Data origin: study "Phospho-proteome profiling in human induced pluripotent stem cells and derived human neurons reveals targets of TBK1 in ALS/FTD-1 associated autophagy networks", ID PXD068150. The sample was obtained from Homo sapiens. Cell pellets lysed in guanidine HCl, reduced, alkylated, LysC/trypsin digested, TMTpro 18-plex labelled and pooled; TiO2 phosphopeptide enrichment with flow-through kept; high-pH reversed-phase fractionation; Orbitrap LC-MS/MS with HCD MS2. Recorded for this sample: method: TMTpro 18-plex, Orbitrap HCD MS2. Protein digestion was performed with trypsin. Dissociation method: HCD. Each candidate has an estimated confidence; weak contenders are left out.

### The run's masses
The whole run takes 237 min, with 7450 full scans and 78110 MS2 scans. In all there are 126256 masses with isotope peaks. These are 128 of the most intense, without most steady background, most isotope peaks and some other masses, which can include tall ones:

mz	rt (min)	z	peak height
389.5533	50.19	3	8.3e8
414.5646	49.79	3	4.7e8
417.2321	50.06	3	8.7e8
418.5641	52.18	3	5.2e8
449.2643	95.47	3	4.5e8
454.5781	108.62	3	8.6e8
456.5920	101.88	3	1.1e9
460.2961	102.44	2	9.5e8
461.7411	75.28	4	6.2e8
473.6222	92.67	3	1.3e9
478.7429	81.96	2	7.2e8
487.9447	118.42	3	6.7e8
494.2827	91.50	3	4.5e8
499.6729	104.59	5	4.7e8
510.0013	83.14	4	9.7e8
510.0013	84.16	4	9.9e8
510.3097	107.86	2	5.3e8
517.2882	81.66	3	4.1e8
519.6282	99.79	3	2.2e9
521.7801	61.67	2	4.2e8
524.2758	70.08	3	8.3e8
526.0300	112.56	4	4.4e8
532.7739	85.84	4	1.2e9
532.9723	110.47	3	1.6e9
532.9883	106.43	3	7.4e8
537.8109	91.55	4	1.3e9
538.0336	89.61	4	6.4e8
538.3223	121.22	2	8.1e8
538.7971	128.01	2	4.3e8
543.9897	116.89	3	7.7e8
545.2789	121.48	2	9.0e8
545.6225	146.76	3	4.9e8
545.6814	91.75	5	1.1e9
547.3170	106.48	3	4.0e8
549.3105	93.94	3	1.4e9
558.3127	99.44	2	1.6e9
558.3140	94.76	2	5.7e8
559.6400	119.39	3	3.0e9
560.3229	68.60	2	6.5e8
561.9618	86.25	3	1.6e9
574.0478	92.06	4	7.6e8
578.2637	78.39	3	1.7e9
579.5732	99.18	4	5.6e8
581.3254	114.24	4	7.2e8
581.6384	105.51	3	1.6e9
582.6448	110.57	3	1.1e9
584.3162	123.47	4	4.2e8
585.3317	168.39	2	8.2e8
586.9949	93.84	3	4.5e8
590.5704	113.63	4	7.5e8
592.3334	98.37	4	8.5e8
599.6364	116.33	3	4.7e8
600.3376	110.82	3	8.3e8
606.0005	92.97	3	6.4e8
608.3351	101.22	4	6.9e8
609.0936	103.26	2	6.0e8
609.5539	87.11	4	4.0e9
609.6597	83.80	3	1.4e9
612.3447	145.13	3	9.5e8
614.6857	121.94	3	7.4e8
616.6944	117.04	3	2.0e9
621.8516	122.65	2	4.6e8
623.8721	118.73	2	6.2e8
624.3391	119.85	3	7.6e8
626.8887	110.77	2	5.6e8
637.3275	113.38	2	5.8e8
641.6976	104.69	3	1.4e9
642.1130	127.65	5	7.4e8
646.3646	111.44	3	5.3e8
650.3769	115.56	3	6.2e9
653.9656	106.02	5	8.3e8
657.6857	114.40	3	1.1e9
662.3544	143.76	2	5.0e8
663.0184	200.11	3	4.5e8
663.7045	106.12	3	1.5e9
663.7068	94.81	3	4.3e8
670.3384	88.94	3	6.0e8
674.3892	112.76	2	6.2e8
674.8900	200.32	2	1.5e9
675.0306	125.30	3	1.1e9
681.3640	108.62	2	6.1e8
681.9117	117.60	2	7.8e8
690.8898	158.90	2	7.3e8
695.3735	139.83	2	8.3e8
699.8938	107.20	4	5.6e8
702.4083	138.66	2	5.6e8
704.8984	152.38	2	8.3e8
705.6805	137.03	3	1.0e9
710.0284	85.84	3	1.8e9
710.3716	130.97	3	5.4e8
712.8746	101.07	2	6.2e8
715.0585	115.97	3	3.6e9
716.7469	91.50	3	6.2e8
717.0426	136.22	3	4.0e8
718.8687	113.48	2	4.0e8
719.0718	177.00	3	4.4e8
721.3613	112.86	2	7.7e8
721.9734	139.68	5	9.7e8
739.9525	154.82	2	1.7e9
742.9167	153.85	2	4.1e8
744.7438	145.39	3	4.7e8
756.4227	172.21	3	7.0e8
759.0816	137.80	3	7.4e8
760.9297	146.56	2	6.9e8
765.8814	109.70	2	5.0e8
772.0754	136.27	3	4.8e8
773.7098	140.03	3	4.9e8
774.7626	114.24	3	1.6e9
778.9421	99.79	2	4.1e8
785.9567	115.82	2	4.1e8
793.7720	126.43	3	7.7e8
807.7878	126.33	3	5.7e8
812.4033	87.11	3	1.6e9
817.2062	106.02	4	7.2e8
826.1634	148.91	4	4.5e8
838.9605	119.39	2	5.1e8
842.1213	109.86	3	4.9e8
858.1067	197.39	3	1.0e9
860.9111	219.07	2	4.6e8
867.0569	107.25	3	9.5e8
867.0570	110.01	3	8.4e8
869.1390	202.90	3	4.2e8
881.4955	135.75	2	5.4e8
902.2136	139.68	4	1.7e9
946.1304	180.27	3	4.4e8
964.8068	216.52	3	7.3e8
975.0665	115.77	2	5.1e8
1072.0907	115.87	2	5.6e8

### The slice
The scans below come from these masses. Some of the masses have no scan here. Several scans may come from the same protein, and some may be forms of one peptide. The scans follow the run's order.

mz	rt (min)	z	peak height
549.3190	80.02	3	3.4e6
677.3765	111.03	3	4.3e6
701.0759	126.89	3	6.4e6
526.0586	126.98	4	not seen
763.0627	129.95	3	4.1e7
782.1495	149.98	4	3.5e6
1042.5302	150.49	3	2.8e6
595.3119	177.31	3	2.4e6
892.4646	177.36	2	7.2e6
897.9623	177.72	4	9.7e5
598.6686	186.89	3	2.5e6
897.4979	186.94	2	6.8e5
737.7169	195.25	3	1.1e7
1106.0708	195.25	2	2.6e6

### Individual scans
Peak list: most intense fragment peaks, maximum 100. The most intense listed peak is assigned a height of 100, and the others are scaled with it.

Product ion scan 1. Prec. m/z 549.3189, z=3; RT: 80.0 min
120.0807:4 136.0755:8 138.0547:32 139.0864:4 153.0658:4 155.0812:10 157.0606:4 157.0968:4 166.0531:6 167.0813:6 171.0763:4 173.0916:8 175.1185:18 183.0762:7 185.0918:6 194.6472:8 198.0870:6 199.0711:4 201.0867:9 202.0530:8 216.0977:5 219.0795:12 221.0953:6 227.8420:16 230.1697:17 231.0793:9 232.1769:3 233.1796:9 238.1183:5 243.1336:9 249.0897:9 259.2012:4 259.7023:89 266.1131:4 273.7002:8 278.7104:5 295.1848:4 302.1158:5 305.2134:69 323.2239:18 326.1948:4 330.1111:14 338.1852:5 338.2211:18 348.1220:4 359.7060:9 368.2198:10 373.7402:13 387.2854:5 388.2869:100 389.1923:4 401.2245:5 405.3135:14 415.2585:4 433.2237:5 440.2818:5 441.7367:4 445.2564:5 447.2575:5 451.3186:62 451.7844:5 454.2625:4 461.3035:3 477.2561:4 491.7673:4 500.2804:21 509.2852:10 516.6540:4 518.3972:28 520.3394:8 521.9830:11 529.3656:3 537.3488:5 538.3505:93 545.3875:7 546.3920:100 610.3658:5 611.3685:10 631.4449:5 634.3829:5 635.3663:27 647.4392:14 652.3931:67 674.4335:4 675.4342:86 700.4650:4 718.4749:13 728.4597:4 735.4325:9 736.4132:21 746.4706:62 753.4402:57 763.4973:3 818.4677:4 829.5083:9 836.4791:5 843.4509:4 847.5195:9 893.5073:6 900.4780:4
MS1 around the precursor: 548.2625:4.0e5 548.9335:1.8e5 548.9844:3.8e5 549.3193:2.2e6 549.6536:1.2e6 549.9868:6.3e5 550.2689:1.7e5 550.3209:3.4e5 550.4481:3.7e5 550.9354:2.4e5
Peaks accounted for: 451.3186 (y(1)) | 538.3505 (y(2)) | 652.3931 (y(3)) | 753.4402 (y(4)) | 900.4780 (y(5)) | 546.3920 (b(2)) | 273.7002 (b(2)²⁺) | 675.4342 (b(3)) | 338.2211 (b(3)²⁺) | 746.4706 (b(4)) | 373.7402 (b(4)²⁺) | 893.5073 (b(5)) | 447.2575 (b(5)²⁺) | 520.3394 (y(2)-H2O) | 634.3829 (y(3)-H2O) | 635.3663 (y(3)-NH3) | 735.4325 (y(4)-H2O) | 736.4132 (y(4)-NH3) | 368.2198 (y(4)-H2O²⁺) | 836.4791 (y(5)-CH4SO) | 441.7367 (y(5)-H2O²⁺) | 477.2561 (y(6)-H2O²⁺) | 529.3656 (b(2)-NH3) | 728.4597 (b(4)-H2O) | 829.5083 (b(5)-CH4SO) | 405.3135 (a(1)) | 518.3972 (a(2)) | 647.4392 (a(3)) | 718.4749 (a(4)) | 173.0916 (int EA-CO) | 183.0762 (int EA-H2O) | 198.0870 (int TN-H2O) | 201.0867 (int EA) | 216.0977 (int TN) | 219.0795 (int AM(+15.99)) | 221.0953 (int M(+15.99)T-CO) | 231.0793 (int M(+15.99)T-H2O) | 243.1336 (int LE) | 249.0897 (int M(+15.99)T) | 330.1111 (int EAM(+15.99)-H2O) | 348.1220 (int EAM(+15.99)) | 305.2134 (intact tag)
Sequence: K(+304.21)LEAM(+15.99)TNSK(+304.21)
Confidence: favoured, 65%
Could also be: (+304.21)-KLEAM(+15.99)TNSK(+304.21), outside chance, 25%
These differ only in where the modification sits.

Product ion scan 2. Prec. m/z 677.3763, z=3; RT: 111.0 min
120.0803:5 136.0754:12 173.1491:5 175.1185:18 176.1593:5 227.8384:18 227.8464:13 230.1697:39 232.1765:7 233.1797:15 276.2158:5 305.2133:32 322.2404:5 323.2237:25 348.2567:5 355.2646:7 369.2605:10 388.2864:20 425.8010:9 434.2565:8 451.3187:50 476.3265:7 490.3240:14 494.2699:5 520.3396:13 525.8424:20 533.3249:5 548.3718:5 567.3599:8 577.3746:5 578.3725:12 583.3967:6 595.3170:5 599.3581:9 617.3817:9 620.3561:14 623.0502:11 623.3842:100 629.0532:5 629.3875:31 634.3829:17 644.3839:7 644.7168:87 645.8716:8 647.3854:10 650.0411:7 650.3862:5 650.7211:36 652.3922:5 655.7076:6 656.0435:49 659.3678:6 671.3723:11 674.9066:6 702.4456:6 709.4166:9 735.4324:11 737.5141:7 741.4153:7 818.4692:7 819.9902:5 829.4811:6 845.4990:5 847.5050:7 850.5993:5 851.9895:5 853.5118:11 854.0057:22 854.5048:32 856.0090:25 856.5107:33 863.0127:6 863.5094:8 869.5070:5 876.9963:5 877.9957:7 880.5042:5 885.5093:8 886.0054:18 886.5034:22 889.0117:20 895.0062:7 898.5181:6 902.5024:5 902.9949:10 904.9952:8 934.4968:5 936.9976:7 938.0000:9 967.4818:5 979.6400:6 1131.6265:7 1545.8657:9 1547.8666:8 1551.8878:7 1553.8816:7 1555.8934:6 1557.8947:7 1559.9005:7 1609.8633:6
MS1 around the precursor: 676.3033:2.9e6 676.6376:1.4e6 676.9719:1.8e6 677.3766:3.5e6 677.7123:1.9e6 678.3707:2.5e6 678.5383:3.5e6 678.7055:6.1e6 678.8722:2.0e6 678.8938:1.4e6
Peaks accounted for: 451.3187 (y(1)) | 737.5141 (b(1)) | 369.2605 (b(1)²⁺) | 850.5993 (b(2)) | 425.8010 (b(2)²⁺) | 979.6400 (b(3)) | 490.3240 (b(3)²⁺) | 525.8424 (b(4)²⁺) | 599.3581 (b(5)²⁺) | 520.3396 (y(2)-H3PO4) | 634.3829 (y(3)-H3PO4) | 735.4324 (y(4)-H3PO4) | 741.4153 (b(8)-H3PO4²⁺) | 644.7168 (p-H3PO4³⁺) | 656.0435 (p-CH4SO³⁺) | 671.3723 (p-H2O³⁺) | 305.2133 (intact tag)
Sequence: (+304.21)-K(+304.21)LEAM(+15.99)TNS(+79.97)K(+304.21)
Confidence: probable, 90%
Could also be: (+304.21)-K(+304.21)LEAM(+15.99)T(+79.97)NSK(+304.21), outside chance, 10%
These differ only in where the modification sits.

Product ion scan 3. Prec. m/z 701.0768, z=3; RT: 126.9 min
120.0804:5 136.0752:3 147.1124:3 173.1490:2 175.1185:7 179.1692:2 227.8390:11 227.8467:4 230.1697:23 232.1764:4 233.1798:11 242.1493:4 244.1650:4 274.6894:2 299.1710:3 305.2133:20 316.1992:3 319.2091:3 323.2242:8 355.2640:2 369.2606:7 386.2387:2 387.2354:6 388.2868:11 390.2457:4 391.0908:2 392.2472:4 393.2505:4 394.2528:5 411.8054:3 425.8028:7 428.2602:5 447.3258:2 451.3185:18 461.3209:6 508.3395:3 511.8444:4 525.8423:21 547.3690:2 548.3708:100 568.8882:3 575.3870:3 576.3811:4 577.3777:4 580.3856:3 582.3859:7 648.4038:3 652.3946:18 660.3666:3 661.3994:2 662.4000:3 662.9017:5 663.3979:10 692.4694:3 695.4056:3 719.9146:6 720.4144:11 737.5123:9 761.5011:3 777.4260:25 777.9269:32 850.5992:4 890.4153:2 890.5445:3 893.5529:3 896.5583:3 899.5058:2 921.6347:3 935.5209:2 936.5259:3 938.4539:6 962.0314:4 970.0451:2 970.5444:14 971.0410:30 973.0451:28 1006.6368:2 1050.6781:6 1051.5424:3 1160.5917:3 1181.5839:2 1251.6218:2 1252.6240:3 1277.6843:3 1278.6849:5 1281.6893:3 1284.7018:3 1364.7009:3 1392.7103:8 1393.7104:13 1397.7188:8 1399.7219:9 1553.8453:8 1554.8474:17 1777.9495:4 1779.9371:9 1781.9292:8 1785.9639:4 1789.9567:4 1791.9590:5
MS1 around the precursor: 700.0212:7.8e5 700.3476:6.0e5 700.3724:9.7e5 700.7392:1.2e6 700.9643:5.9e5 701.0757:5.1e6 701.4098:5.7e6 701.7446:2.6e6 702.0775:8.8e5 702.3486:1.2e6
Peaks accounted for: 451.3185 (y(1)) | 548.3708 (y(2)) | 274.6894 (y(2)²⁺) | 663.3979 (y(3)) | 938.4539 (y(5)) | 1051.5424 (y(6)) | 1251.6218 (y(8)) | 1364.7009 (y(9)) | 737.5123 (b(1)) | 369.2606 (b(1)²⁺) | 850.5992 (b(2)) | 425.8028 (b(2)²⁺) | 921.6347 (b(3)) | 461.3209 (b(3)²⁺) | 1050.6781 (b(4)) | 525.8423 (b(4)²⁺) | 582.3859 (b(5)²⁺) | 662.4000 (b(6)²⁺) | 719.9146 (b(7)²⁺) | 1553.8453 (b(8)) | 777.4260 (b(8)²⁺) | 695.4056 (p-NH3³⁺) | 391.0908 (int C(+57.02)DD) | 305.2133 (intact tag) | 777.9269 (b(8)²⁺ 13C) | 1252.6240 (y(8) 13C)
Sequence: (+304.21)-K(+304.21)IAELC(+57.02)DDPK(+304.21)
Confidence: secure, 99%

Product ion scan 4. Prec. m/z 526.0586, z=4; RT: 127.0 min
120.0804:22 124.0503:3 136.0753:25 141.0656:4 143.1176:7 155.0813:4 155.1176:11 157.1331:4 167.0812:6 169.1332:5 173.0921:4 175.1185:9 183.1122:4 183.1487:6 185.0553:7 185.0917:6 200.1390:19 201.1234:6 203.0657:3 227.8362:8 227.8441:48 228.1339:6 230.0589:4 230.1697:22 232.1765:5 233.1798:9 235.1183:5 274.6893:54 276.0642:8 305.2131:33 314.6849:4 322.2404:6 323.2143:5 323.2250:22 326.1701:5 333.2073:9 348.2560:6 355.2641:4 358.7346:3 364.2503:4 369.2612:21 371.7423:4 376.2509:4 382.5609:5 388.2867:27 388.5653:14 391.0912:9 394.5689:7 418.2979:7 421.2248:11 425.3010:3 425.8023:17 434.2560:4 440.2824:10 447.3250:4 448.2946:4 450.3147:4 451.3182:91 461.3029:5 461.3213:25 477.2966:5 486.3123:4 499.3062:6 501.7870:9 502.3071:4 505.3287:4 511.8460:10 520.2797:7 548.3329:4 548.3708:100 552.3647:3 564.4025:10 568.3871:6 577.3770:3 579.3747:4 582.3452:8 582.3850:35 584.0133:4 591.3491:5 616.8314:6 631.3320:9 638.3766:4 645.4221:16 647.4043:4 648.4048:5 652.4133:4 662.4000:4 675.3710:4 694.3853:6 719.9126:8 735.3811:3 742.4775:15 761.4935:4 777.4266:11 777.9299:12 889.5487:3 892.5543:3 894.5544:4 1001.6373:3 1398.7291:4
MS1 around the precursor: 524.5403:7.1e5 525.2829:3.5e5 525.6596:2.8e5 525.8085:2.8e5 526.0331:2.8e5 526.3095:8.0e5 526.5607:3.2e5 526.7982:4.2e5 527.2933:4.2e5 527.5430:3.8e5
Same neutral mass as scan 3, at another charge and at about the same time. Recurring here: scan 3's b(3)²⁺, b(5)²⁺, b(6)²⁺, b(7)²⁺, b(8)²⁺, y(1), y(2) and y(2)²⁺.
Peaks accounted for: 451.3182 (y(1)) | 548.3708 (y(2)) | 274.6893 (y(2)²⁺) | 369.2612 (b(1)²⁺) | 425.8023 (b(2)²⁺) | 461.3213 (b(3)²⁺) | 582.3850 (b(5)²⁺) | 662.4000 (b(6)²⁺) | 719.9126 (b(7)²⁺) | 777.4266 (b(8)²⁺) | 391.0912 (int C(+57.02)DD) | 305.2131 (intact tag) | 777.9299 (b(8)²⁺ 13C)
Sequence: (+304.21)-K(+304.21)IAELC(+57.02)DDPK(+304.21)
Confidence: secure, 99%

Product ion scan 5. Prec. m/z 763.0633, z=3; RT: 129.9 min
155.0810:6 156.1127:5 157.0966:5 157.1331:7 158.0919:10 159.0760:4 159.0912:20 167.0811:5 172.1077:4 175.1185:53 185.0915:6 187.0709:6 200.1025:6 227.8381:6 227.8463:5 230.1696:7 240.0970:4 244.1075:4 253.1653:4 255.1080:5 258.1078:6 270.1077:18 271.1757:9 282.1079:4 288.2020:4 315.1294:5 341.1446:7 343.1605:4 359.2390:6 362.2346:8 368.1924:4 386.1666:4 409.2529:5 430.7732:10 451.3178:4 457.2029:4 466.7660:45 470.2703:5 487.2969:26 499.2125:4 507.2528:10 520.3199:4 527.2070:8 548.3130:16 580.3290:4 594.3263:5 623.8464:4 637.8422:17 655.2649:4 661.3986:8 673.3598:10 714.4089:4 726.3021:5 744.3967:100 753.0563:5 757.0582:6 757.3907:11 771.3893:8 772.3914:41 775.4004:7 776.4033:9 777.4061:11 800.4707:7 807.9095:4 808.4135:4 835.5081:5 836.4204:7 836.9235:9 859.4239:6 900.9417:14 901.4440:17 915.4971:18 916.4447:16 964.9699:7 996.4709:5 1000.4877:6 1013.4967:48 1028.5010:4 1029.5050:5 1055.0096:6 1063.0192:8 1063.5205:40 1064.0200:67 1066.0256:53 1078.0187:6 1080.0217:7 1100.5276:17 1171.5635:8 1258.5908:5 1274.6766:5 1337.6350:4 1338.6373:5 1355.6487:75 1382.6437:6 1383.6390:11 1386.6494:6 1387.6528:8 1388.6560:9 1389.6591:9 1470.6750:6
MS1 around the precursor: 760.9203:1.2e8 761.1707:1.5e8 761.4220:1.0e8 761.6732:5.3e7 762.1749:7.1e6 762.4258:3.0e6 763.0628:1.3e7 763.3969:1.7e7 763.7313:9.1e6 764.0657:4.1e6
Peaks accounted for: 175.1185 (y(1)) | 288.2020 (y(2)) | 359.2390 (y(3)) | 487.2969 (y(4)) | 673.3598 (y(6)) | 744.3967 (y(7)) | 859.4239 (y(8)) | 916.4447 (y(9)) | 1013.4967 (y(10)) | 507.2528 (y(10)²⁺) | 1100.5276 (y(11)) | 1171.5635 (y(12)) | 1258.5908 (y(13)) | 1355.6487 (y(14)) | 1470.6750 (y(15)) | 362.2346 (b(1)) | 548.3130 (b(2)) | 661.3986 (b(3)) | 409.2529 (b(4)²⁺) | 466.7660 (b(5)²⁺) | 594.3263 (b(8)²⁺) | 1274.6766 (b(9)) | 637.8422 (b(9)²⁺) | 772.3914 (b(12)²⁺) | 807.9095 (b(13)²⁺) | 836.4204 (b(14)²⁺) | 900.9417 (b(15)²⁺) | 964.9699 (b(16)²⁺) | 1000.4877 (b(17)²⁺) | 158.0919 (y(1)-NH3) | 271.1757 (y(2)-NH3) | 470.2703 (y(4)-NH3) | 996.4709 (y(10)-NH3) | 1337.6350 (y(14)-H2O) | 800.4707 (b(4)-NH3) | 915.4971 (b(5)-NH3) | 520.3199 (a(2)) | 757.0582 (p-H2O³⁺) | 757.3907 (p-NH3³⁺) | 155.0810 (int PG) | 157.0966 (int PS-CO) | 159.0760 (int SA) | 167.0811 (int PS-H2O) | 172.1077 (int QA-CO) | 185.0915 (int PS) | 187.0709 (int DA) | 200.1025 (int QA) | 240.0970 (int EQ-H2O) | 258.1078 (int EQ) | 270.1077 (int PGD) | 315.1294 (int GEQ) | 341.1446 (int PGDA) | 343.1605 (int PSAS) | 386.1666 (int AGEQ) | 527.2070 (int PGDAGE) | 159.0912 (imm. W) | 808.4135 (b(13)²⁺ 13C) | 836.9235 (b(14)²⁺ 13C) | 901.4440 (b(15)²⁺ 13C) | 1338.6373 (y(14)-H2O 13C)
Sequence: (+304.21)-GWLRDPSASPGDAGEQAIR
Confidence: secure, 99%

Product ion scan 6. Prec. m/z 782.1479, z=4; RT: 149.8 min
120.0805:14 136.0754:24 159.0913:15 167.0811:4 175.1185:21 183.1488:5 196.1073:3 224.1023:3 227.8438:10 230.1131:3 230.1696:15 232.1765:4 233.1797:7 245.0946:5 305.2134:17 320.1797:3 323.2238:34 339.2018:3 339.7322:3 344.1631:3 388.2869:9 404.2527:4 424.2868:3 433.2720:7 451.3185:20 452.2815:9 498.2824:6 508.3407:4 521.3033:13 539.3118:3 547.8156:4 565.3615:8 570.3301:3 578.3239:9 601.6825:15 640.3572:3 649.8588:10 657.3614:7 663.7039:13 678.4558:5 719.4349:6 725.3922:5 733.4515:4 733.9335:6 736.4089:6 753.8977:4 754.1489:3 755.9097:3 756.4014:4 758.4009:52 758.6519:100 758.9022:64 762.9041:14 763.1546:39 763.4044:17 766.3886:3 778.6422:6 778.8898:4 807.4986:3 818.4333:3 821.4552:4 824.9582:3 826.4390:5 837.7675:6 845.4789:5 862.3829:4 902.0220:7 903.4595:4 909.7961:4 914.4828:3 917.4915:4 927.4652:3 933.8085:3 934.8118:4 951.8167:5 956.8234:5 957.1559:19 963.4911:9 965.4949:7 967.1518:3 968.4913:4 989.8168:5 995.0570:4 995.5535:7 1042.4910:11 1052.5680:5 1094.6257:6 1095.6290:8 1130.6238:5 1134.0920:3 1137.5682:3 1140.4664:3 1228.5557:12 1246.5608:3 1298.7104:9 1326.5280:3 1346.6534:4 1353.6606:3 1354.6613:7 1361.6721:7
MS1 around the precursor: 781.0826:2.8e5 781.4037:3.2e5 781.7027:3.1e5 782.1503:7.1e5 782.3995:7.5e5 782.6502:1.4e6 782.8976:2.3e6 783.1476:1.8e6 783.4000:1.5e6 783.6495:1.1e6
Peaks accounted for: 451.3185 (y(1)) | 565.3615 (y(2)) | 725.3922 (y(3)) | 826.4390 (y(4)) | 433.2720 (b(1)) | 570.3301 (b(2)) | 657.3614 (b(3)) | 995.5535 (b(6)) | 498.2824 (b(6)²⁺) | 1094.6257 (b(7)) | 547.8156 (b(7)²⁺) | 320.1797 (b(3)-H2O²⁺) | 736.4089 (b(4)-H2O) | 305.2134 (intact tag) | 1095.6290 (b(7) 13C)
Sequence: (+304.21)-QHSPIQVPM(+15.99)VAGS(+79.97)PLGATQTC(+57.02)NK(+304.21)
Confidence: favoured, 80%
Could also be: (+304.21)-QHSPIQVPM(+15.99)VAGSPLGAT(+79.97)QTC(+57.02)NK(+304.21), outside chance, 10%
These differ only in where the modification sits.

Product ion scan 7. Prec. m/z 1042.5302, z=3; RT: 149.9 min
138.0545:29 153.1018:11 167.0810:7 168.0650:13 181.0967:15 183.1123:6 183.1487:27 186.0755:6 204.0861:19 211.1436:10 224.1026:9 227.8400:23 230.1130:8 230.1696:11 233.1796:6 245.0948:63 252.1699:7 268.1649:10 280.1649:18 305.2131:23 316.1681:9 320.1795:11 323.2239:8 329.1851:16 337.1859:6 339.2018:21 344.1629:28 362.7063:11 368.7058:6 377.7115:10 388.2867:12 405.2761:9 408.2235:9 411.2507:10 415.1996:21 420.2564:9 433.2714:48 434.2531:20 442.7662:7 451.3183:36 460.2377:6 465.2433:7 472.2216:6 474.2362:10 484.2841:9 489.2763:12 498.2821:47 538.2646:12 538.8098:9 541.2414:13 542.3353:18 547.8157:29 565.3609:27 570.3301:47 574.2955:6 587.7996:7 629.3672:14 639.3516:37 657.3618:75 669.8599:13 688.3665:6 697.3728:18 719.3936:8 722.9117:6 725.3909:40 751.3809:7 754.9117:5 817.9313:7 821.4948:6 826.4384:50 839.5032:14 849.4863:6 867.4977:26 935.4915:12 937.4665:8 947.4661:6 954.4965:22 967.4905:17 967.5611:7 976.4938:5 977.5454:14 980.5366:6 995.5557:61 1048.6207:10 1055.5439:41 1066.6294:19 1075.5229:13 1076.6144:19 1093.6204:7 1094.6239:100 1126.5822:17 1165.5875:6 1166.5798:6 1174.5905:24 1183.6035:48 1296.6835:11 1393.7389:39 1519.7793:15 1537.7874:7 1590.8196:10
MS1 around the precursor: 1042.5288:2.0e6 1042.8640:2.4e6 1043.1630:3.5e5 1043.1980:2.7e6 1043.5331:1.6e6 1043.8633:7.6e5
Peaks accounted for: 451.3183 (y(1)) | 565.3609 (y(2)) | 725.3909 (y(3)) | 826.4384 (y(4)) | 954.4965 (y(5)) | 1055.5439 (y(6)) | 1126.5822 (y(7)) | 1183.6035 (y(8)) | 1296.6835 (y(9)) | 1393.7389 (y(10)) | 697.3728 (y(10)²⁺) | 433.2714 (b(1)) | 570.3301 (b(2)) | 657.3618 (b(3)) | 329.1851 (b(3)²⁺) | 377.7115 (b(4)²⁺) | 867.4977 (b(5)) | 434.2531 (b(5)²⁺) | 995.5557 (b(6)) | 498.2821 (b(6)²⁺) | 1094.6239 (b(7)) | 547.8157 (b(7)²⁺) | 669.8599 (b(9)²⁺) | 719.3936 (b(10)²⁺) | 754.9117 (b(11)²⁺) | 937.4665 (y(5)-NH3) | 1165.5875 (y(8)-H2O) | 1166.5798 (y(8)-NH3) | 688.3665 (y(10)-H2O²⁺) | 1519.7793 (y(12)-H3PO4) | 1590.8196 (y(13)-H3PO4) | 967.4905 (y(16)-H3PO4²⁺) | 639.3516 (b(3)-H2O) | 320.1795 (b(3)-H2O²⁺) | 368.7058 (b(4)-H2O²⁺) | 849.4863 (b(5)-H2O) | 977.5454 (b(6)-H2O) | 489.2763 (b(6)-H2O²⁺) | 1076.6144 (b(7)-H2O) | 538.8098 (b(7)-H2O²⁺) | 817.9313 (b(13)-H3PO4²⁺) | 405.2761 (a(1)) | 542.3353 (a(2)) | 629.3672 (a(3)) | 839.5032 (a(5)) | 967.5611 (a(6)) | 1066.6294 (a(7)) | 183.1487 (int PI-CO) | 211.1436 (int PI) | 230.1130 (int TQ) | 245.0948 (int PM(+15.99)) | 268.1649 (int PLG) | 339.2018 (int PIQ) | 344.1629 (int VPM(+15.99)) | 415.1996 (int PM(+15.99)VA) | 472.2216 (int QVPM(+15.99)) | 305.2131 (intact tag)
Sequence: (+304.21)-QHSPIQVPM(+15.99)VAGS(+79.97)PLGATQTC(+57.02)NK(+304.21)
Confidence: secure, 99%

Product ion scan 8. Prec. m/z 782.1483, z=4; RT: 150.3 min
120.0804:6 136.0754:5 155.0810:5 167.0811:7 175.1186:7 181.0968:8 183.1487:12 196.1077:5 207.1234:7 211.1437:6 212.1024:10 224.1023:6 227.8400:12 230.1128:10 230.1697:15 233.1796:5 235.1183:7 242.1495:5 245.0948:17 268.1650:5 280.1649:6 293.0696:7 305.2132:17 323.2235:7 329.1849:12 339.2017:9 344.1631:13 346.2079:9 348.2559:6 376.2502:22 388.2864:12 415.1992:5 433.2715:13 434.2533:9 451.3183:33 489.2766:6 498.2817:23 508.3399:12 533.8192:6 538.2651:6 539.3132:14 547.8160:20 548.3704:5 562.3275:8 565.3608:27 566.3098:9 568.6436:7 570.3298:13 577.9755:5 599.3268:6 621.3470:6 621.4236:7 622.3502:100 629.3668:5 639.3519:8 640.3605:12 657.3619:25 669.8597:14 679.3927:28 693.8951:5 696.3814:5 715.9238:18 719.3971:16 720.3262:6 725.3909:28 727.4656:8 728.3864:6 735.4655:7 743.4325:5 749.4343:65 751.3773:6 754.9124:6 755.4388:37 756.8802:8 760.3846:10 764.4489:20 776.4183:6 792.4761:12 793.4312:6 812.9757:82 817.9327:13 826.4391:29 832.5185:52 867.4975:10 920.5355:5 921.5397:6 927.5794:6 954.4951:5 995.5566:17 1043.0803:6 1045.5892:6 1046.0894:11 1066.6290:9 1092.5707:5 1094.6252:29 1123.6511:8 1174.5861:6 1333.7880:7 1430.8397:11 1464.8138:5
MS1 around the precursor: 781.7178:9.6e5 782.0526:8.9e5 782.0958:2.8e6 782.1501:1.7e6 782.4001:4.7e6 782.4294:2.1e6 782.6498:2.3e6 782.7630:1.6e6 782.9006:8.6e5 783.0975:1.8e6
Same neutral mass as scan 7, in a different charge state and at about the same time. Shared peaks include scan 7's b(9)²⁺, b(10)²⁺, b(11)²⁺, y(1), y(2), y(3), y(4) and y(5).
Peaks accounted for: 451.3183 (y(1)) | 565.3608 (y(2)) | 725.3909 (y(3)) | 826.4391 (y(4)) | 954.4951 (y(5)) | 433.2715 (b(1)) | 570.3298 (b(2)) | 657.3619 (b(3)) | 329.1849 (b(3)²⁺) | 867.4975 (b(5)) | 434.2533 (b(5)²⁺) | 995.5566 (b(6)) | 498.2817 (b(6)²⁺) | 1094.6252 (b(7)) | 547.8160 (b(7)²⁺) | 669.8597 (b(9)²⁺) | 719.3971 (b(10)²⁺) | 754.9124 (b(11)²⁺) | 639.3519 (b(3)-H2O) | 489.2766 (b(6)-H2O²⁺) | 817.9327 (b(13)-H3PO4²⁺) | 629.3668 (a(3)) | 1066.6290 (a(7)) | 212.1024 (int GAT-H2O) | 230.1128 (int GAT) | 242.1495 (int LGA) | 268.1650 (int PLG) | 339.2017 (int PIQ) | 344.1631 (int VPM(+15.99)) | 415.1992 (int PM(+15.99)VA) | 305.2132 (intact tag)
Sequence: (+304.21)-QHSPIQVPM(+15.99)VAGS(+79.97)PLGATQTC(+57.02)NK(+304.21)
Confidence: secure, 98%

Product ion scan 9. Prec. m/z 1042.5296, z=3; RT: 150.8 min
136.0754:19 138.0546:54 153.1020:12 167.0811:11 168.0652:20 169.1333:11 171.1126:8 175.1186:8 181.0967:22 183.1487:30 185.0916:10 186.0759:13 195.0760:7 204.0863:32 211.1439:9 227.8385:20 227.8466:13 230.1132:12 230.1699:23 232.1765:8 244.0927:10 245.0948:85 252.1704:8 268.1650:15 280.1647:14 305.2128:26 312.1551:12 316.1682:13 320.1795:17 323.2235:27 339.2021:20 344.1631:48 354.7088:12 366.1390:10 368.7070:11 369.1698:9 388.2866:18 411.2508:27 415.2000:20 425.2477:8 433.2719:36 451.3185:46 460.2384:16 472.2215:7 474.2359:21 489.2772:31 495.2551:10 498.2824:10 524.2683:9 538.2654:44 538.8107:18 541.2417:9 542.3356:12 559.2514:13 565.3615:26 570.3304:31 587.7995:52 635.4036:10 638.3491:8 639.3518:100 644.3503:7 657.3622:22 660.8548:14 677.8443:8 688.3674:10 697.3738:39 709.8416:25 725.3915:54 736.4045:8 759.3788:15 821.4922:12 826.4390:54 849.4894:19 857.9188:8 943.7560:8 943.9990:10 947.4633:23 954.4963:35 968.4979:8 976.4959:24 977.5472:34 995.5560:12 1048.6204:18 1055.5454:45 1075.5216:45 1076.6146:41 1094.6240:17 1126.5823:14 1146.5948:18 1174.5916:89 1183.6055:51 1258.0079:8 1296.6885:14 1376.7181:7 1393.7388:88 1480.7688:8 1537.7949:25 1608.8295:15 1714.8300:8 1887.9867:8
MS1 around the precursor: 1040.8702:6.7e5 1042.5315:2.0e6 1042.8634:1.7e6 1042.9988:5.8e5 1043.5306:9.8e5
The same precursor as scan 7. A modification may sit on another residue here, which would move the fragments between the two sites. The peaks in common include scan 7's y(4), y(5), y(6), y(7), y(8), y(9), y(10) and y(10)²⁺.
Peaks accounted for: 451.3185 (y(1)) | 565.3615 (y(2)) | 725.3915 (y(3)) | 826.4390 (y(4)) | 954.4963 (y(5)) | 1055.5454 (y(6)) | 1126.5823 (y(7)) | 1183.6055 (y(8)) | 1296.6885 (y(9)) | 1393.7388 (y(10)) | 697.3738 (y(10)²⁺) | 1480.7688 (y(11)) | 1537.7949 (y(12)) | 1608.8295 (y(13)) | 976.4959 (y(16)²⁺) | 1146.5948 (y(19)²⁺) | 433.2719 (b(1)) | 570.3304 (b(2)) | 369.1698 (b(3)²⁺) | 947.4633 (b(5)) | 474.2359 (b(5)²⁺) | 1075.5216 (b(6)) | 538.2654 (b(6)²⁺) | 1174.5916 (b(7)) | 587.7995 (b(7)²⁺) | 709.8416 (b(9)²⁺) | 759.3788 (b(10)²⁺) | 1376.7181 (y(10)-NH3) | 688.3674 (y(10)-H2O²⁺) | 1887.9867 (y(16)-CH4SO) | 639.3518 (b(3)-H3PO4) | 320.1795 (b(3)-H3PO4²⁺) | 736.4045 (b(4)-H3PO4) | 368.7070 (b(4)-H3PO4²⁺) | 849.4894 (b(5)-H3PO4) | 425.2477 (b(5)-H3PO4²⁺) | 977.5472 (b(6)-H3PO4) | 489.2772 (b(6)-H3PO4²⁺) | 1076.6146 (b(7)-H3PO4) | 538.8107 (b(7)-H3PO4²⁺) | 660.8548 (b(9)-H3PO4²⁺) | 1714.8300 (b(13)-H2O) | 857.9188 (b(13)-H2O²⁺) | 542.3356 (a(2)) | 167.0811 (int SP-H2O) | 171.1126 (int VA) | 183.1487 (int PI-CO) | 185.0916 (int SP) | 211.1439 (int PI) | 230.1132 (int TQ) | 245.0948 (int PM(+15.99)) | 268.1650 (int PLG) | 339.2021 (int PIQ) | 344.1631 (int VPM(+15.99)) | 415.2000 (int PM(+15.99)VA) | 472.2215 (int QVPM(+15.99)) | 559.2514 (int PM(+15.99)VAGS) | 305.2128 (intact tag)
Sequence: (+304.21)-QHS(+79.97)PIQVPM(+15.99)VAGSPLGATQTC(+57.02)NK(+304.21)
Confidence: secure, 99%

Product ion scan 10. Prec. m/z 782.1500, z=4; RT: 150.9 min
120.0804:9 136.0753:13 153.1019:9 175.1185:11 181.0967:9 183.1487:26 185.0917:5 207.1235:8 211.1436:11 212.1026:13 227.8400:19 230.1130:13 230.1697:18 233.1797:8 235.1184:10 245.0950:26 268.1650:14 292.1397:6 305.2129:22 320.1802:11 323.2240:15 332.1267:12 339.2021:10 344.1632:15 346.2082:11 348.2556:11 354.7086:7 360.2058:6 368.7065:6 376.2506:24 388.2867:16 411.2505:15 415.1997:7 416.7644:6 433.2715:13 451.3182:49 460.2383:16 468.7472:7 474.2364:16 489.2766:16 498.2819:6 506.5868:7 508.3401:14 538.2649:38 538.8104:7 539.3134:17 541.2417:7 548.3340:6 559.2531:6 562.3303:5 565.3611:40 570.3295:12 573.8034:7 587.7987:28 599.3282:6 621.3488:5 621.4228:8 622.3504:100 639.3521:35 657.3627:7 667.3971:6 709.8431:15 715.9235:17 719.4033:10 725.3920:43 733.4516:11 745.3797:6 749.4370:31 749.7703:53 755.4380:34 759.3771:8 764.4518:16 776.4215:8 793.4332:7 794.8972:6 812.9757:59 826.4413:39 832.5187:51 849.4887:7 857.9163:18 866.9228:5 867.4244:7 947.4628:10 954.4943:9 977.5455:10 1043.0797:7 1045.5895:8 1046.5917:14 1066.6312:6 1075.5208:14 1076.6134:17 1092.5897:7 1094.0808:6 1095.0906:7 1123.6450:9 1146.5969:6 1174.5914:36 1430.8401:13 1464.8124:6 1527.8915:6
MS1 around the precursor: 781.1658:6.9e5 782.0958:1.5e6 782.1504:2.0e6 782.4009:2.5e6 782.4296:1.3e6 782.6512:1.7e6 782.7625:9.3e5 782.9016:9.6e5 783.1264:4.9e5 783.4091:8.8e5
The same neutral mass as scan 7, in a different charge state. A modification may sit on another residue here, which would move the fragments between the two sites. Recurring here: that scan's b(1), b(2), y(1), y(2), y(3), y(4) and y(5).
Peaks accounted for: 451.3182 (y(1)) | 565.3611 (y(2)) | 725.3920 (y(3)) | 826.4413 (y(4)) | 954.4943 (y(5)) | 1146.5969 (y(19)²⁺) | 433.2715 (b(1)) | 570.3295 (b(2)) | 947.4628 (b(5)) | 474.2364 (b(5)²⁺) | 1075.5208 (b(6)) | 538.2649 (b(6)²⁺) | 1174.5914 (b(7)) | 587.7987 (b(7)²⁺) | 709.8431 (b(9)²⁺) | 759.3771 (b(10)²⁺) | 794.8972 (b(11)²⁺) | 866.9228 (b(13)²⁺) | 548.3340 (y(2)-NH3) | 468.7472 (y(5)-H2O²⁺) | 639.3521 (b(3)-H3PO4) | 320.1802 (b(3)-H3PO4²⁺) | 368.7065 (b(4)-H3PO4²⁺) | 849.4887 (b(5)-H3PO4) | 977.5455 (b(6)-H3PO4) | 489.2766 (b(6)-H3PO4²⁺) | 1076.6134 (b(7)-H3PO4) | 538.8104 (b(7)-H3PO4²⁺) | 857.9163 (b(13)-H2O²⁺) | 212.1026 (int GAT-H2O) | 230.1130 (int GAT) | 268.1650 (int PLG) | 339.2021 (int PIQ) | 344.1632 (int VPM(+15.99)) | 415.1997 (int PM(+15.99)VA) | 559.2531 (int PM(+15.99)VAGS) | 305.2129 (intact tag) | 867.4244 (b(13)²⁺ 13C)
Sequence: (+304.21)-QHS(+79.97)PIQVPM(+15.99)VAGSPLGATQTC(+57.02)NK(+304.21)
Confidence: secure, 99%

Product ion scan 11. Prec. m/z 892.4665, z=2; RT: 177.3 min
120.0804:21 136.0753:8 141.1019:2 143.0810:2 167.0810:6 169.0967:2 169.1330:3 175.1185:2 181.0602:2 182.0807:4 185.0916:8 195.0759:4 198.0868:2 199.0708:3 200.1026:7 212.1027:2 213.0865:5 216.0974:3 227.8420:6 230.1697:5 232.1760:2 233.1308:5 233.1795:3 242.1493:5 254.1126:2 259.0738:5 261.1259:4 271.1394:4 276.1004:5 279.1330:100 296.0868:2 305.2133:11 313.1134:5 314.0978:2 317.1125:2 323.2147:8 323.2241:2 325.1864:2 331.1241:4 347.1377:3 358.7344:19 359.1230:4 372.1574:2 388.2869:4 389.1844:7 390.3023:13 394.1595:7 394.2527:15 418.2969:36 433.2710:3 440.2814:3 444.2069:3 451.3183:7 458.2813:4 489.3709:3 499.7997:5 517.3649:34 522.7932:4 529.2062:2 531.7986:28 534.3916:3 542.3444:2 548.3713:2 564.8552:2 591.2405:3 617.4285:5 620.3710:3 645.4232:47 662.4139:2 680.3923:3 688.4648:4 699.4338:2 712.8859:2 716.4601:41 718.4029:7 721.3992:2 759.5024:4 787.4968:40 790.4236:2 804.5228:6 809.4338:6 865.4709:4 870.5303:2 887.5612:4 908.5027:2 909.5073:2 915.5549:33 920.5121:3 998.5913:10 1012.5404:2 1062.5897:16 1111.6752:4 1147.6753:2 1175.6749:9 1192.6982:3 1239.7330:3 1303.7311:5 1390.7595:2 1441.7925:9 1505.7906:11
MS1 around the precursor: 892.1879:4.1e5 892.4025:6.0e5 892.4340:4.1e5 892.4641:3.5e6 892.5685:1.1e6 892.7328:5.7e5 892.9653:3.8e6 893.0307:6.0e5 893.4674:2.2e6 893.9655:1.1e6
Peaks accounted for: 182.0807 (y(1)) | 279.1330 (y(2)) | 394.1595 (y(3)) | 418.2969 (b(1)) | 517.3649 (b(2)) | 645.4232 (b(3)) | 716.4601 (b(4)) | 787.4968 (b(5)) | 915.5549 (b(6)) | 1062.5897 (b(7)) | 1175.6749 (b(8)) | 1303.7311 (b(9)) | 1390.7595 (b(10)) | 1505.7906 (b(11)) | 591.2405 (y(5)-H2O) | 699.4338 (b(4)-NH3) | 998.5913 (b(7)-CH4SO) | 1111.6752 (b(8)-CH4SO) | 1239.7330 (b(9)-CH4SO) | 1441.7925 (b(11)-CH4SO) | 390.3023 (a(1)) | 489.3709 (a(2)) | 617.4285 (a(3)) | 688.4648 (a(4)) | 759.5024 (a(5)) | 887.5612 (a(6)) | 1147.6753 (a(8)) | 143.0810 (int AA) | 185.0916 (int DP-CO) | 198.0868 (int QS-H2O) | 200.1026 (int QA) | 213.0865 (int DP) | 216.0974 (int QS) | 233.1308 (int M(+15.99)L-CO) | 242.1493 (int LQ) | 261.1259 (int M(+15.99)L) | 271.1394 (int QAA) | 276.1004 (int QM(+15.99)) | 313.1134 (int QSD-H2O) | 331.1241 (int QSD) | 347.1377 (int AQM(+15.99)) | 389.1844 (int QM(+15.99)L) | 444.2069 (int LQSD) | 136.0753 (imm. Y) | 305.2133 (intact tag)
Sequence: (+304.21)-LVQAAQM(+15.99)LQSDPY
Confidence: secure, 99%

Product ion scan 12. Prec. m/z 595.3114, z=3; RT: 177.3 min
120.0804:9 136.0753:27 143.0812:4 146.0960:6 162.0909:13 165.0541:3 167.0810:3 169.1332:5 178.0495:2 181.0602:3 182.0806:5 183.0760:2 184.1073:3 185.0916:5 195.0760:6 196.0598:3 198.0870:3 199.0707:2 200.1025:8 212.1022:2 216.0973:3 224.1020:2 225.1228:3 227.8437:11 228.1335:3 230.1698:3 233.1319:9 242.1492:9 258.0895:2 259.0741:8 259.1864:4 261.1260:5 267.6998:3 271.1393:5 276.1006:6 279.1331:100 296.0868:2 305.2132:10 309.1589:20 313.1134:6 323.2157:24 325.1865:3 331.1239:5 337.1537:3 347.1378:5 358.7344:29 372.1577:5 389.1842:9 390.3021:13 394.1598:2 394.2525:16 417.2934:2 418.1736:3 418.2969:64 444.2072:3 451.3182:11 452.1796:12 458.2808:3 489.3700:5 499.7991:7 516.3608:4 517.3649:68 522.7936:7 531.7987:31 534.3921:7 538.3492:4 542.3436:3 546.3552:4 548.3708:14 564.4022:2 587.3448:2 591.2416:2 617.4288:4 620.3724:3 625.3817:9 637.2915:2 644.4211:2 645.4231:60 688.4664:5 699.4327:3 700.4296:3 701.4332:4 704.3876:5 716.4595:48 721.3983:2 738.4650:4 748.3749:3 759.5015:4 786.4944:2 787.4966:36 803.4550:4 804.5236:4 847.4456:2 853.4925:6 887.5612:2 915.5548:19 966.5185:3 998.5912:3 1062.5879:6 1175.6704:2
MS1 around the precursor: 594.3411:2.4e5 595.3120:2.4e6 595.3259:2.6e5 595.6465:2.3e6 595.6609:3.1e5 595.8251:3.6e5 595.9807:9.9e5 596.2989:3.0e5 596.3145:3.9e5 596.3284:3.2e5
Same neutral mass as scan 11, at another charge and at about the same time. Recurring here: that scan's b(4), b(5), b(6), b(7), b(8), y(1), y(2) and y(3).
Peaks accounted for: 182.0806 (y(1)) | 279.1331 (y(2)) | 394.1598 (y(3)) | 418.2969 (b(1)) | 517.3649 (b(2)) | 645.4231 (b(3)) | 716.4595 (b(4)) | 787.4966 (b(5)) | 915.5548 (b(6)) | 1062.5879 (b(7)) | 1175.6704 (b(8)) | 591.2416 (y(5)-H2O) | 699.4327 (b(4)-NH3) | 998.5912 (b(7)-CH4SO) | 390.3021 (a(1)) | 489.3700 (a(2)) | 617.4288 (a(3)) | 688.4664 (a(4)) | 759.5015 (a(5)) | 887.5612 (a(6)) | 143.0812 (int AA) | 198.0870 (int QS-H2O) | 200.1025 (int QA) | 216.0973 (int QS) | 228.1335 (int VQ) | 233.1319 (int M(+15.99)L-CO) | 242.1492 (int LQ) | 261.1260 (int M(+15.99)L) | 271.1393 (int QAA) | 276.1006 (int QM(+15.99)) | 313.1134 (int QSD-H2O) | 331.1239 (int QSD) | 347.1378 (int AQM(+15.99)) | 389.1842 (int QM(+15.99)L) | 418.1736 (int AAQM(+15.99)) | 444.2072 (int LQSD) | 136.0753 (imm. Y) | 305.2132 (intact tag)
Sequence: (+304.21)-LVQAAQM(+15.99)LQSDPY
Confidence: secure, 99%

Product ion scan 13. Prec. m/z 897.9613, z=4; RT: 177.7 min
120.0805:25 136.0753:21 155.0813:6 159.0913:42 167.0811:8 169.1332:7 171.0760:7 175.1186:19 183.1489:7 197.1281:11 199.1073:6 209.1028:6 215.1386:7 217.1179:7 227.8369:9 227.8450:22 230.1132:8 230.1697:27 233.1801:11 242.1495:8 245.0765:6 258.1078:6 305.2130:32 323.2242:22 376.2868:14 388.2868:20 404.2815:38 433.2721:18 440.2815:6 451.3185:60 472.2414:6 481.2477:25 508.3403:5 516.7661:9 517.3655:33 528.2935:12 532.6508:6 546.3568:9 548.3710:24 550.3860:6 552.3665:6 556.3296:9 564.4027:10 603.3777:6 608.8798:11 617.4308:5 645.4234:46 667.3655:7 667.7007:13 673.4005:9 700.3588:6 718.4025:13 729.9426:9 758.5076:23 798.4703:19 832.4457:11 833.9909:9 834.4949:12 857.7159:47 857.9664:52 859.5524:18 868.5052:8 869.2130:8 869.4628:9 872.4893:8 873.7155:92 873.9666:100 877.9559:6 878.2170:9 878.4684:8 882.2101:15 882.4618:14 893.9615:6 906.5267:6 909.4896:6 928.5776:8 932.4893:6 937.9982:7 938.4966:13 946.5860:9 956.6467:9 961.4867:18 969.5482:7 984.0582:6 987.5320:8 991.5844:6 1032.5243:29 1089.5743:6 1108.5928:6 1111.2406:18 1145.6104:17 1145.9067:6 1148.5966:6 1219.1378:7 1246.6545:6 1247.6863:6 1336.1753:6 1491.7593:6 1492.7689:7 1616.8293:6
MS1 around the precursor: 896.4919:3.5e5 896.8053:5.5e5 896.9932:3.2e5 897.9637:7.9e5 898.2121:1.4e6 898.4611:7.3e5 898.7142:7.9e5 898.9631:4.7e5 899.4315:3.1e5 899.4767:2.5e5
Peaks accounted for: 175.1186 (y(1)) | 528.2935 (y(6)²⁺) | 404.2815 (b(1)) | 517.3655 (b(2)) | 645.4234 (b(3)) | 758.5076 (b(4)) | 859.5524 (b(5)) | 946.5860 (b(6)) | 1247.6863 (b(8)) | 1491.7593 (b(10)) | 991.5844 (y(6)-CH4SO) | 928.5776 (b(6)-H2O) | 376.2868 (a(1)) | 617.4308 (a(3)) | 159.0913 (imm. W) | 305.2130 (intact tag) | 1492.7689 (b(10) 13C)
Sequence: (+304.21)-VLQLTSWDEDAWAS(+79.97)K(+304.21)DTEAM(+15.99)K(+304.21)R
Confidence: favoured, 80%
Could also be: (+304.21)-VLQLTSWDEDAWASK(+304.21)DT(+79.97)EAM(+15.99)K(+304.21)R, outside chance, 10%
These differ only in where the modification sits.

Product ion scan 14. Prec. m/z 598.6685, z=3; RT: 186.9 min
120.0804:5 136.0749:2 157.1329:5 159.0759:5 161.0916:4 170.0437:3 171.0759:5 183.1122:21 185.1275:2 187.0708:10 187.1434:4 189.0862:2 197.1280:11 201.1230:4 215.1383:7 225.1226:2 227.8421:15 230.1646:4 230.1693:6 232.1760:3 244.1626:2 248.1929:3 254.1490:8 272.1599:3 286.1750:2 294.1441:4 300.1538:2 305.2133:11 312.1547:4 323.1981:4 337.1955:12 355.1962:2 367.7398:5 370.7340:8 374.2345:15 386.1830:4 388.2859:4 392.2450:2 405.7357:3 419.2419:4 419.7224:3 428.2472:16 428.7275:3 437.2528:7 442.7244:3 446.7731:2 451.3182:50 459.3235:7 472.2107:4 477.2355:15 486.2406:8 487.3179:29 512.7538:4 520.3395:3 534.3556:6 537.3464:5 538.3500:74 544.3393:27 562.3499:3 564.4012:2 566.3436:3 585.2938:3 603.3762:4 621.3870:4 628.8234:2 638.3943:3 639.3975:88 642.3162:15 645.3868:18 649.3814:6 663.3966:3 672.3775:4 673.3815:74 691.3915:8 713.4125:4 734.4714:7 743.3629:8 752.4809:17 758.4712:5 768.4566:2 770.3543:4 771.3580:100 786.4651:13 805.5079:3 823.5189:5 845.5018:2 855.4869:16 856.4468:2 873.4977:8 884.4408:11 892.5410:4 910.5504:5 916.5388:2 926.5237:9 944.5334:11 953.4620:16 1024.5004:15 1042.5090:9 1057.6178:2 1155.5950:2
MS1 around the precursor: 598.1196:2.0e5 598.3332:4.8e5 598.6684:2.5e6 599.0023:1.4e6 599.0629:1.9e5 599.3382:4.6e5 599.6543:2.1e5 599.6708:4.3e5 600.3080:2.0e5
Peaks accounted for: 451.3182 (y(1)) | 538.3500 (y(2)) | 639.3975 (y(3)) | 752.4809 (y(4)) | 823.5189 (y(5)) | 910.5504 (y(6)) | 472.2107 (b(1)) | 585.2938 (b(2)) | 642.3162 (b(3)) | 771.3580 (b(4)) | 884.4408 (b(5)) | 1042.5090 (b(7)) | 1155.5950 (b(8)) | 520.3395 (y(2)-H2O) | 621.3870 (y(3)-H2O) | 734.4714 (y(4)-H2O) | 367.7398 (y(4)-H2O²⁺) | 805.5079 (y(5)-H2O) | 892.5410 (y(6)-H2O) | 446.7731 (y(6)-H2O²⁺) | 487.3179 (b(2)-H3PO4) | 544.3393 (b(3)-H3PO4) | 673.3815 (b(4)-H3PO4) | 786.4651 (b(5)-H3PO4) | 873.4977 (b(6)-H3PO4) | 953.4620 (b(6)-H2O) | 944.5334 (b(7)-H3PO4) | 1024.5004 (b(7)-H2O) | 1057.6178 (b(8)-H3PO4) | 743.3629 (a(4)) | 856.4468 (a(5)) | 157.1329 (int AL-CO) | 159.0759 (int SA) | 161.0916 (int TS-CO) | 171.0759 (int TS-H2O) | 183.1122 (int IS-H2O) | 185.1275 (int AL) | 187.0708 (int GE) | 187.1434 (int LT-CO) | 189.0862 (int TS) | 197.1280 (int LT-H2O) | 201.1230 (int IS) | 215.1383 (int LT) | 254.1490 (int ISA-H2O) | 272.1599 (int ISA) | 286.1750 (int ALT) | 300.1538 (int LGE) | 305.2133 (intact tag)
Sequence: (+304.21)-S(+79.97)LGEISALTSK(+304.21)
Confidence: secure, 99%

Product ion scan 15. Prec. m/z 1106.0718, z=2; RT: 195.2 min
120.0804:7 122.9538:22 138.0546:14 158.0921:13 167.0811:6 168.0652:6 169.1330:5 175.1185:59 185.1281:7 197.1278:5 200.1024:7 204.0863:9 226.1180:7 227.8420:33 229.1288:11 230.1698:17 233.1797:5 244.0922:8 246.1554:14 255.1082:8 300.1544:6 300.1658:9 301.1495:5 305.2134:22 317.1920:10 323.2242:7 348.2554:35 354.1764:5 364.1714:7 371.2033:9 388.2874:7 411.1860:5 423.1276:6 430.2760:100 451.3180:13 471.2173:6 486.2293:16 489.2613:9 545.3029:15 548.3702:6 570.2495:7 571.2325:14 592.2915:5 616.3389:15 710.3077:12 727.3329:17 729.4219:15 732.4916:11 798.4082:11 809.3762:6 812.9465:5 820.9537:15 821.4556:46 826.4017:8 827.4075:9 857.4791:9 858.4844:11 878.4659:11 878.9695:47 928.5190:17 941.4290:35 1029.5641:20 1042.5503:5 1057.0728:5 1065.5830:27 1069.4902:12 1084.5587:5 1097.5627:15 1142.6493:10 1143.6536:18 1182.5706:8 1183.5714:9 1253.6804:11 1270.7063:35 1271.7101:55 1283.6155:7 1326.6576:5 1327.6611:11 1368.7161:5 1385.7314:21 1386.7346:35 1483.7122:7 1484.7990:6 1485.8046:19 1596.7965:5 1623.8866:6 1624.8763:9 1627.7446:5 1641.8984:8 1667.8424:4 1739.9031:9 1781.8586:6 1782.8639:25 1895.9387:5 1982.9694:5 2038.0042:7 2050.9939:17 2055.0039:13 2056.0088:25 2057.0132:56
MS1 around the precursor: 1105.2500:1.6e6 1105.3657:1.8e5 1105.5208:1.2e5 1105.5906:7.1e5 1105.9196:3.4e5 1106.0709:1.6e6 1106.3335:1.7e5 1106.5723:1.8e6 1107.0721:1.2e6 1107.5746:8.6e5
Peaks accounted for: 175.1185 (y(1)) | 246.1554 (y(2)) | 317.1920 (y(3)) | 430.2760 (y(4)) | 545.3029 (y(5)) | 616.3389 (y(6)) | 729.4219 (y(7)) | 857.4791 (y(8)) | 928.5190 (y(9)) | 1029.5641 (y(10)) | 1142.6493 (y(11)) | 1270.7063 (y(12)) | 1385.7314 (y(13)) | 1484.7990 (y(14)) | 820.9537 (y(15)²⁺) | 878.4659 (y(16)²⁺) | 571.2325 (b(2)) | 727.3329 (b(3)) | 826.4017 (b(4)) | 941.4290 (b(5)) | 1069.4902 (b(6)) | 1182.5706 (b(7)) | 1283.6155 (b(8)) | 798.4082 (b(11)²⁺) | 1781.8586 (b(13)) | 158.0921 (y(1)-NH3) | 229.1288 (y(2)-NH3) | 300.1658 (y(3)-NH3) | 1253.6804 (y(12)-NH3) | 1368.7161 (y(13)-NH3) | 1623.8866 (y(15)-NH3) | 710.3077 (b(3)-NH3) | 809.3762 (b(4)-NH3) | 1097.5627 (p-NH3²⁺) | 185.1281 (int LA) | 200.1024 (int AQ) | 244.0922 (int DQ) | 300.1544 (int LAD) | 301.1495 (int TAQ) | 371.2033 (int DRV) | 486.2293 (int DRVD) | 305.2134 (intact tag) | 827.4075 (b(4) 13C) | 1183.5714 (b(7) 13C) | 1386.7346 (y(13) 13C) | 1624.8763 (y(15)-NH3 13C)
Sequence: (+304.21)-C(+47.98)DRVDQLTAQLADLAAR
Confidence: probable, 90%

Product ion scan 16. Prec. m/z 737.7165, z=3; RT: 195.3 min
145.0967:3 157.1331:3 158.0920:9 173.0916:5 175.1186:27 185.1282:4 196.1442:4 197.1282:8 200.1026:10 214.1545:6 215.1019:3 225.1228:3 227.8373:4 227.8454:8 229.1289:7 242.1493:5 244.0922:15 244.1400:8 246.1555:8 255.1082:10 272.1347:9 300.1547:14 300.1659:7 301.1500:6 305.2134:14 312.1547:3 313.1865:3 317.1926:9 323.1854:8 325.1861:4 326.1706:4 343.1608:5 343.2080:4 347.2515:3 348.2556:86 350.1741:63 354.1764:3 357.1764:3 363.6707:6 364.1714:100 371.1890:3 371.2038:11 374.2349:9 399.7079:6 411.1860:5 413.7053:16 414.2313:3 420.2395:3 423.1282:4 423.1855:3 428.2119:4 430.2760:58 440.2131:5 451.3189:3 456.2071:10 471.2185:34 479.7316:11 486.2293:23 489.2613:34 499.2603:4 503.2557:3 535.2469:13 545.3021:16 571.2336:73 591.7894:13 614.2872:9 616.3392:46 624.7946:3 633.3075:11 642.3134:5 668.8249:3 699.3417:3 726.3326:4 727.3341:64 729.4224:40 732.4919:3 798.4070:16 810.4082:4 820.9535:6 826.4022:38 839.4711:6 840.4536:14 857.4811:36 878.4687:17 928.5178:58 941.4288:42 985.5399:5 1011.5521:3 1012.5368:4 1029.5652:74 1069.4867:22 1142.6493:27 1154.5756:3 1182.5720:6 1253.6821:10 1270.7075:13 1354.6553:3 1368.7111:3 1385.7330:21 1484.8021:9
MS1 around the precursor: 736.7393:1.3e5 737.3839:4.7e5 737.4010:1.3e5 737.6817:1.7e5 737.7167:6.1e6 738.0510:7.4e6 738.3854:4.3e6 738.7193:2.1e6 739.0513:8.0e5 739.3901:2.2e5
The same neutral mass as scan 15, at another charge and at about the same time. Shared peaks include that scan's y(9), y(10), y(11), y(12), y(13), y(14), y(15)²⁺ and y(16)²⁺.
Peaks accounted for: 175.1186 (y(1)) | 246.1555 (y(2)) | 317.1926 (y(3)) | 430.2760 (y(4)) | 545.3021 (y(5)) | 616.3392 (y(6)) | 729.4224 (y(7)) | 857.4811 (y(8)) | 928.5178 (y(9)) | 1029.5652 (y(10)) | 1142.6493 (y(11)) | 1270.7075 (y(12)) | 1385.7330 (y(13)) | 1484.8021 (y(14)) | 820.9535 (y(15)²⁺) | 878.4687 (y(16)²⁺) | 456.2071 (b(1)) | 571.2336 (b(2)) | 727.3341 (b(3)) | 364.1714 (b(3)²⁺) | 826.4022 (b(4)) | 413.7053 (b(4)²⁺) | 941.4288 (b(5)) | 471.2185 (b(5)²⁺) | 1069.4867 (b(6)) | 535.2469 (b(6)²⁺) | 1182.5720 (b(7)) | 591.7894 (b(7)²⁺) | 642.3134 (b(8)²⁺) | 1354.6553 (b(9)) | 798.4070 (b(11)²⁺) | 158.0920 (y(1)-NH3) | 229.1289 (y(2)-NH3) | 300.1659 (y(3)-NH3) | 839.4711 (y(8)-H2O) | 840.4536 (y(8)-NH3) | 420.2395 (y(8)-H2O²⁺) | 1011.5521 (y(10)-H2O) | 1012.5368 (y(10)-NH3) | 1253.6821 (y(12)-NH3) | 1368.7111 (y(13)-NH3) | 633.3075 (b(8)-H2O²⁺) | 668.8249 (b(9)-H2O²⁺) | 428.2119 (a(1)) | 699.3417 (a(3)) | 1154.5756 (a(7)) | 145.0967 (int TA-CO) | 157.1331 (int LA-CO) | 173.0916 (int TA) | 185.1282 (int LA) | 200.1026 (int AQ) | 214.1545 (int QL-CO) | 215.1019 (int VD) | 242.1493 (int QL) | 244.0922 (int DQ) | 244.1400 (int DR-CO) | 272.1347 (int DR) | 300.1547 (int LAD) | 301.1500 (int TAQ) | 313.1865 (int AQL) | 343.1608 (int VDQ) | 357.1764 (int DQL) | 371.1890 (int ADLA) | 371.2038 (int DRV) | 414.2313 (int QLTA) | 486.2293 (int DRVD) | 499.2603 (int RVDQ) | 305.2134 (intact tag)
Sequence: (+304.21)-C(+47.98)DRVDQLTAQLADLAAR
Confidence: probable, 90%

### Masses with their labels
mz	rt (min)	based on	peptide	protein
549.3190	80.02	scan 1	K(+304.21)LEAM(+15.99)TNSK(+304.21) (site uncertain)	VCL
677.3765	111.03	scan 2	(+304.21)-K(+304.21)LEAM(+15.99)TNS(+79.97)K(+304.21) (site uncertain)	VCL
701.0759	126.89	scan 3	(+304.21)-K(+304.21)IAELC(+57.02)DDPK(+304.21)	VCL
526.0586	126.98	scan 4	(+304.21)-K(+304.21)IAELC(+57.02)DDPK(+304.21)	VCL
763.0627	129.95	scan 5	(+304.21)-GWLRDPSASPGDAGEQAIR	VCL
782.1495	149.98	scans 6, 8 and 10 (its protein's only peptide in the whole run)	(+304.21)-QHS(+79.97)PIQVPM(+15.99)VAGSPLGATQTC(+57.02)NK(+304.21)	BANP (rests on one peptide)
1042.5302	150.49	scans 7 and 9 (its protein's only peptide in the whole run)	(+304.21)-QHS(+79.97)PIQVPM(+15.99)VAGSPLGATQTC(+57.02)NK(+304.21)	BANP (rests on one peptide)
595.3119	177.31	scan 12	(+304.21)-LVQAAQM(+15.99)LQSDPY	VCL
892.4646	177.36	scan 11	(+304.21)-LVQAAQM(+15.99)LQSDPY	VCL
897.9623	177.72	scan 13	(+304.21)-VLQLTSWDEDAWAS(+79.97)K(+304.21)DTEAM(+15.99)K(+304.21)R (site uncertain)	VCL
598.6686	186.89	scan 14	(+304.21)-S(+79.97)LGEISALTSK(+304.21)	VCL
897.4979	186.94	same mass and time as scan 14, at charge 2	(+304.21)-S(+79.97)LGEISALTSK(+304.21)	VCL
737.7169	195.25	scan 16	(+304.21)-C(+47.98)DRVDQLTAQLADLAAR	VCL
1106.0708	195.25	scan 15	(+304.21)-C(+47.98)DRVDQLTAQLADLAAR	VCL

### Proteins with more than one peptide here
- Scans 1, 2, 3, 4, 5, 11, 12, 13, 14, 15 and 16: 7 peptides of Vinculin (VCL, P18206). These scans cover residues 88-100, 247-268, 282-300, 373-381, 417-426, 434-444 and 545-561 of its 1134 residues.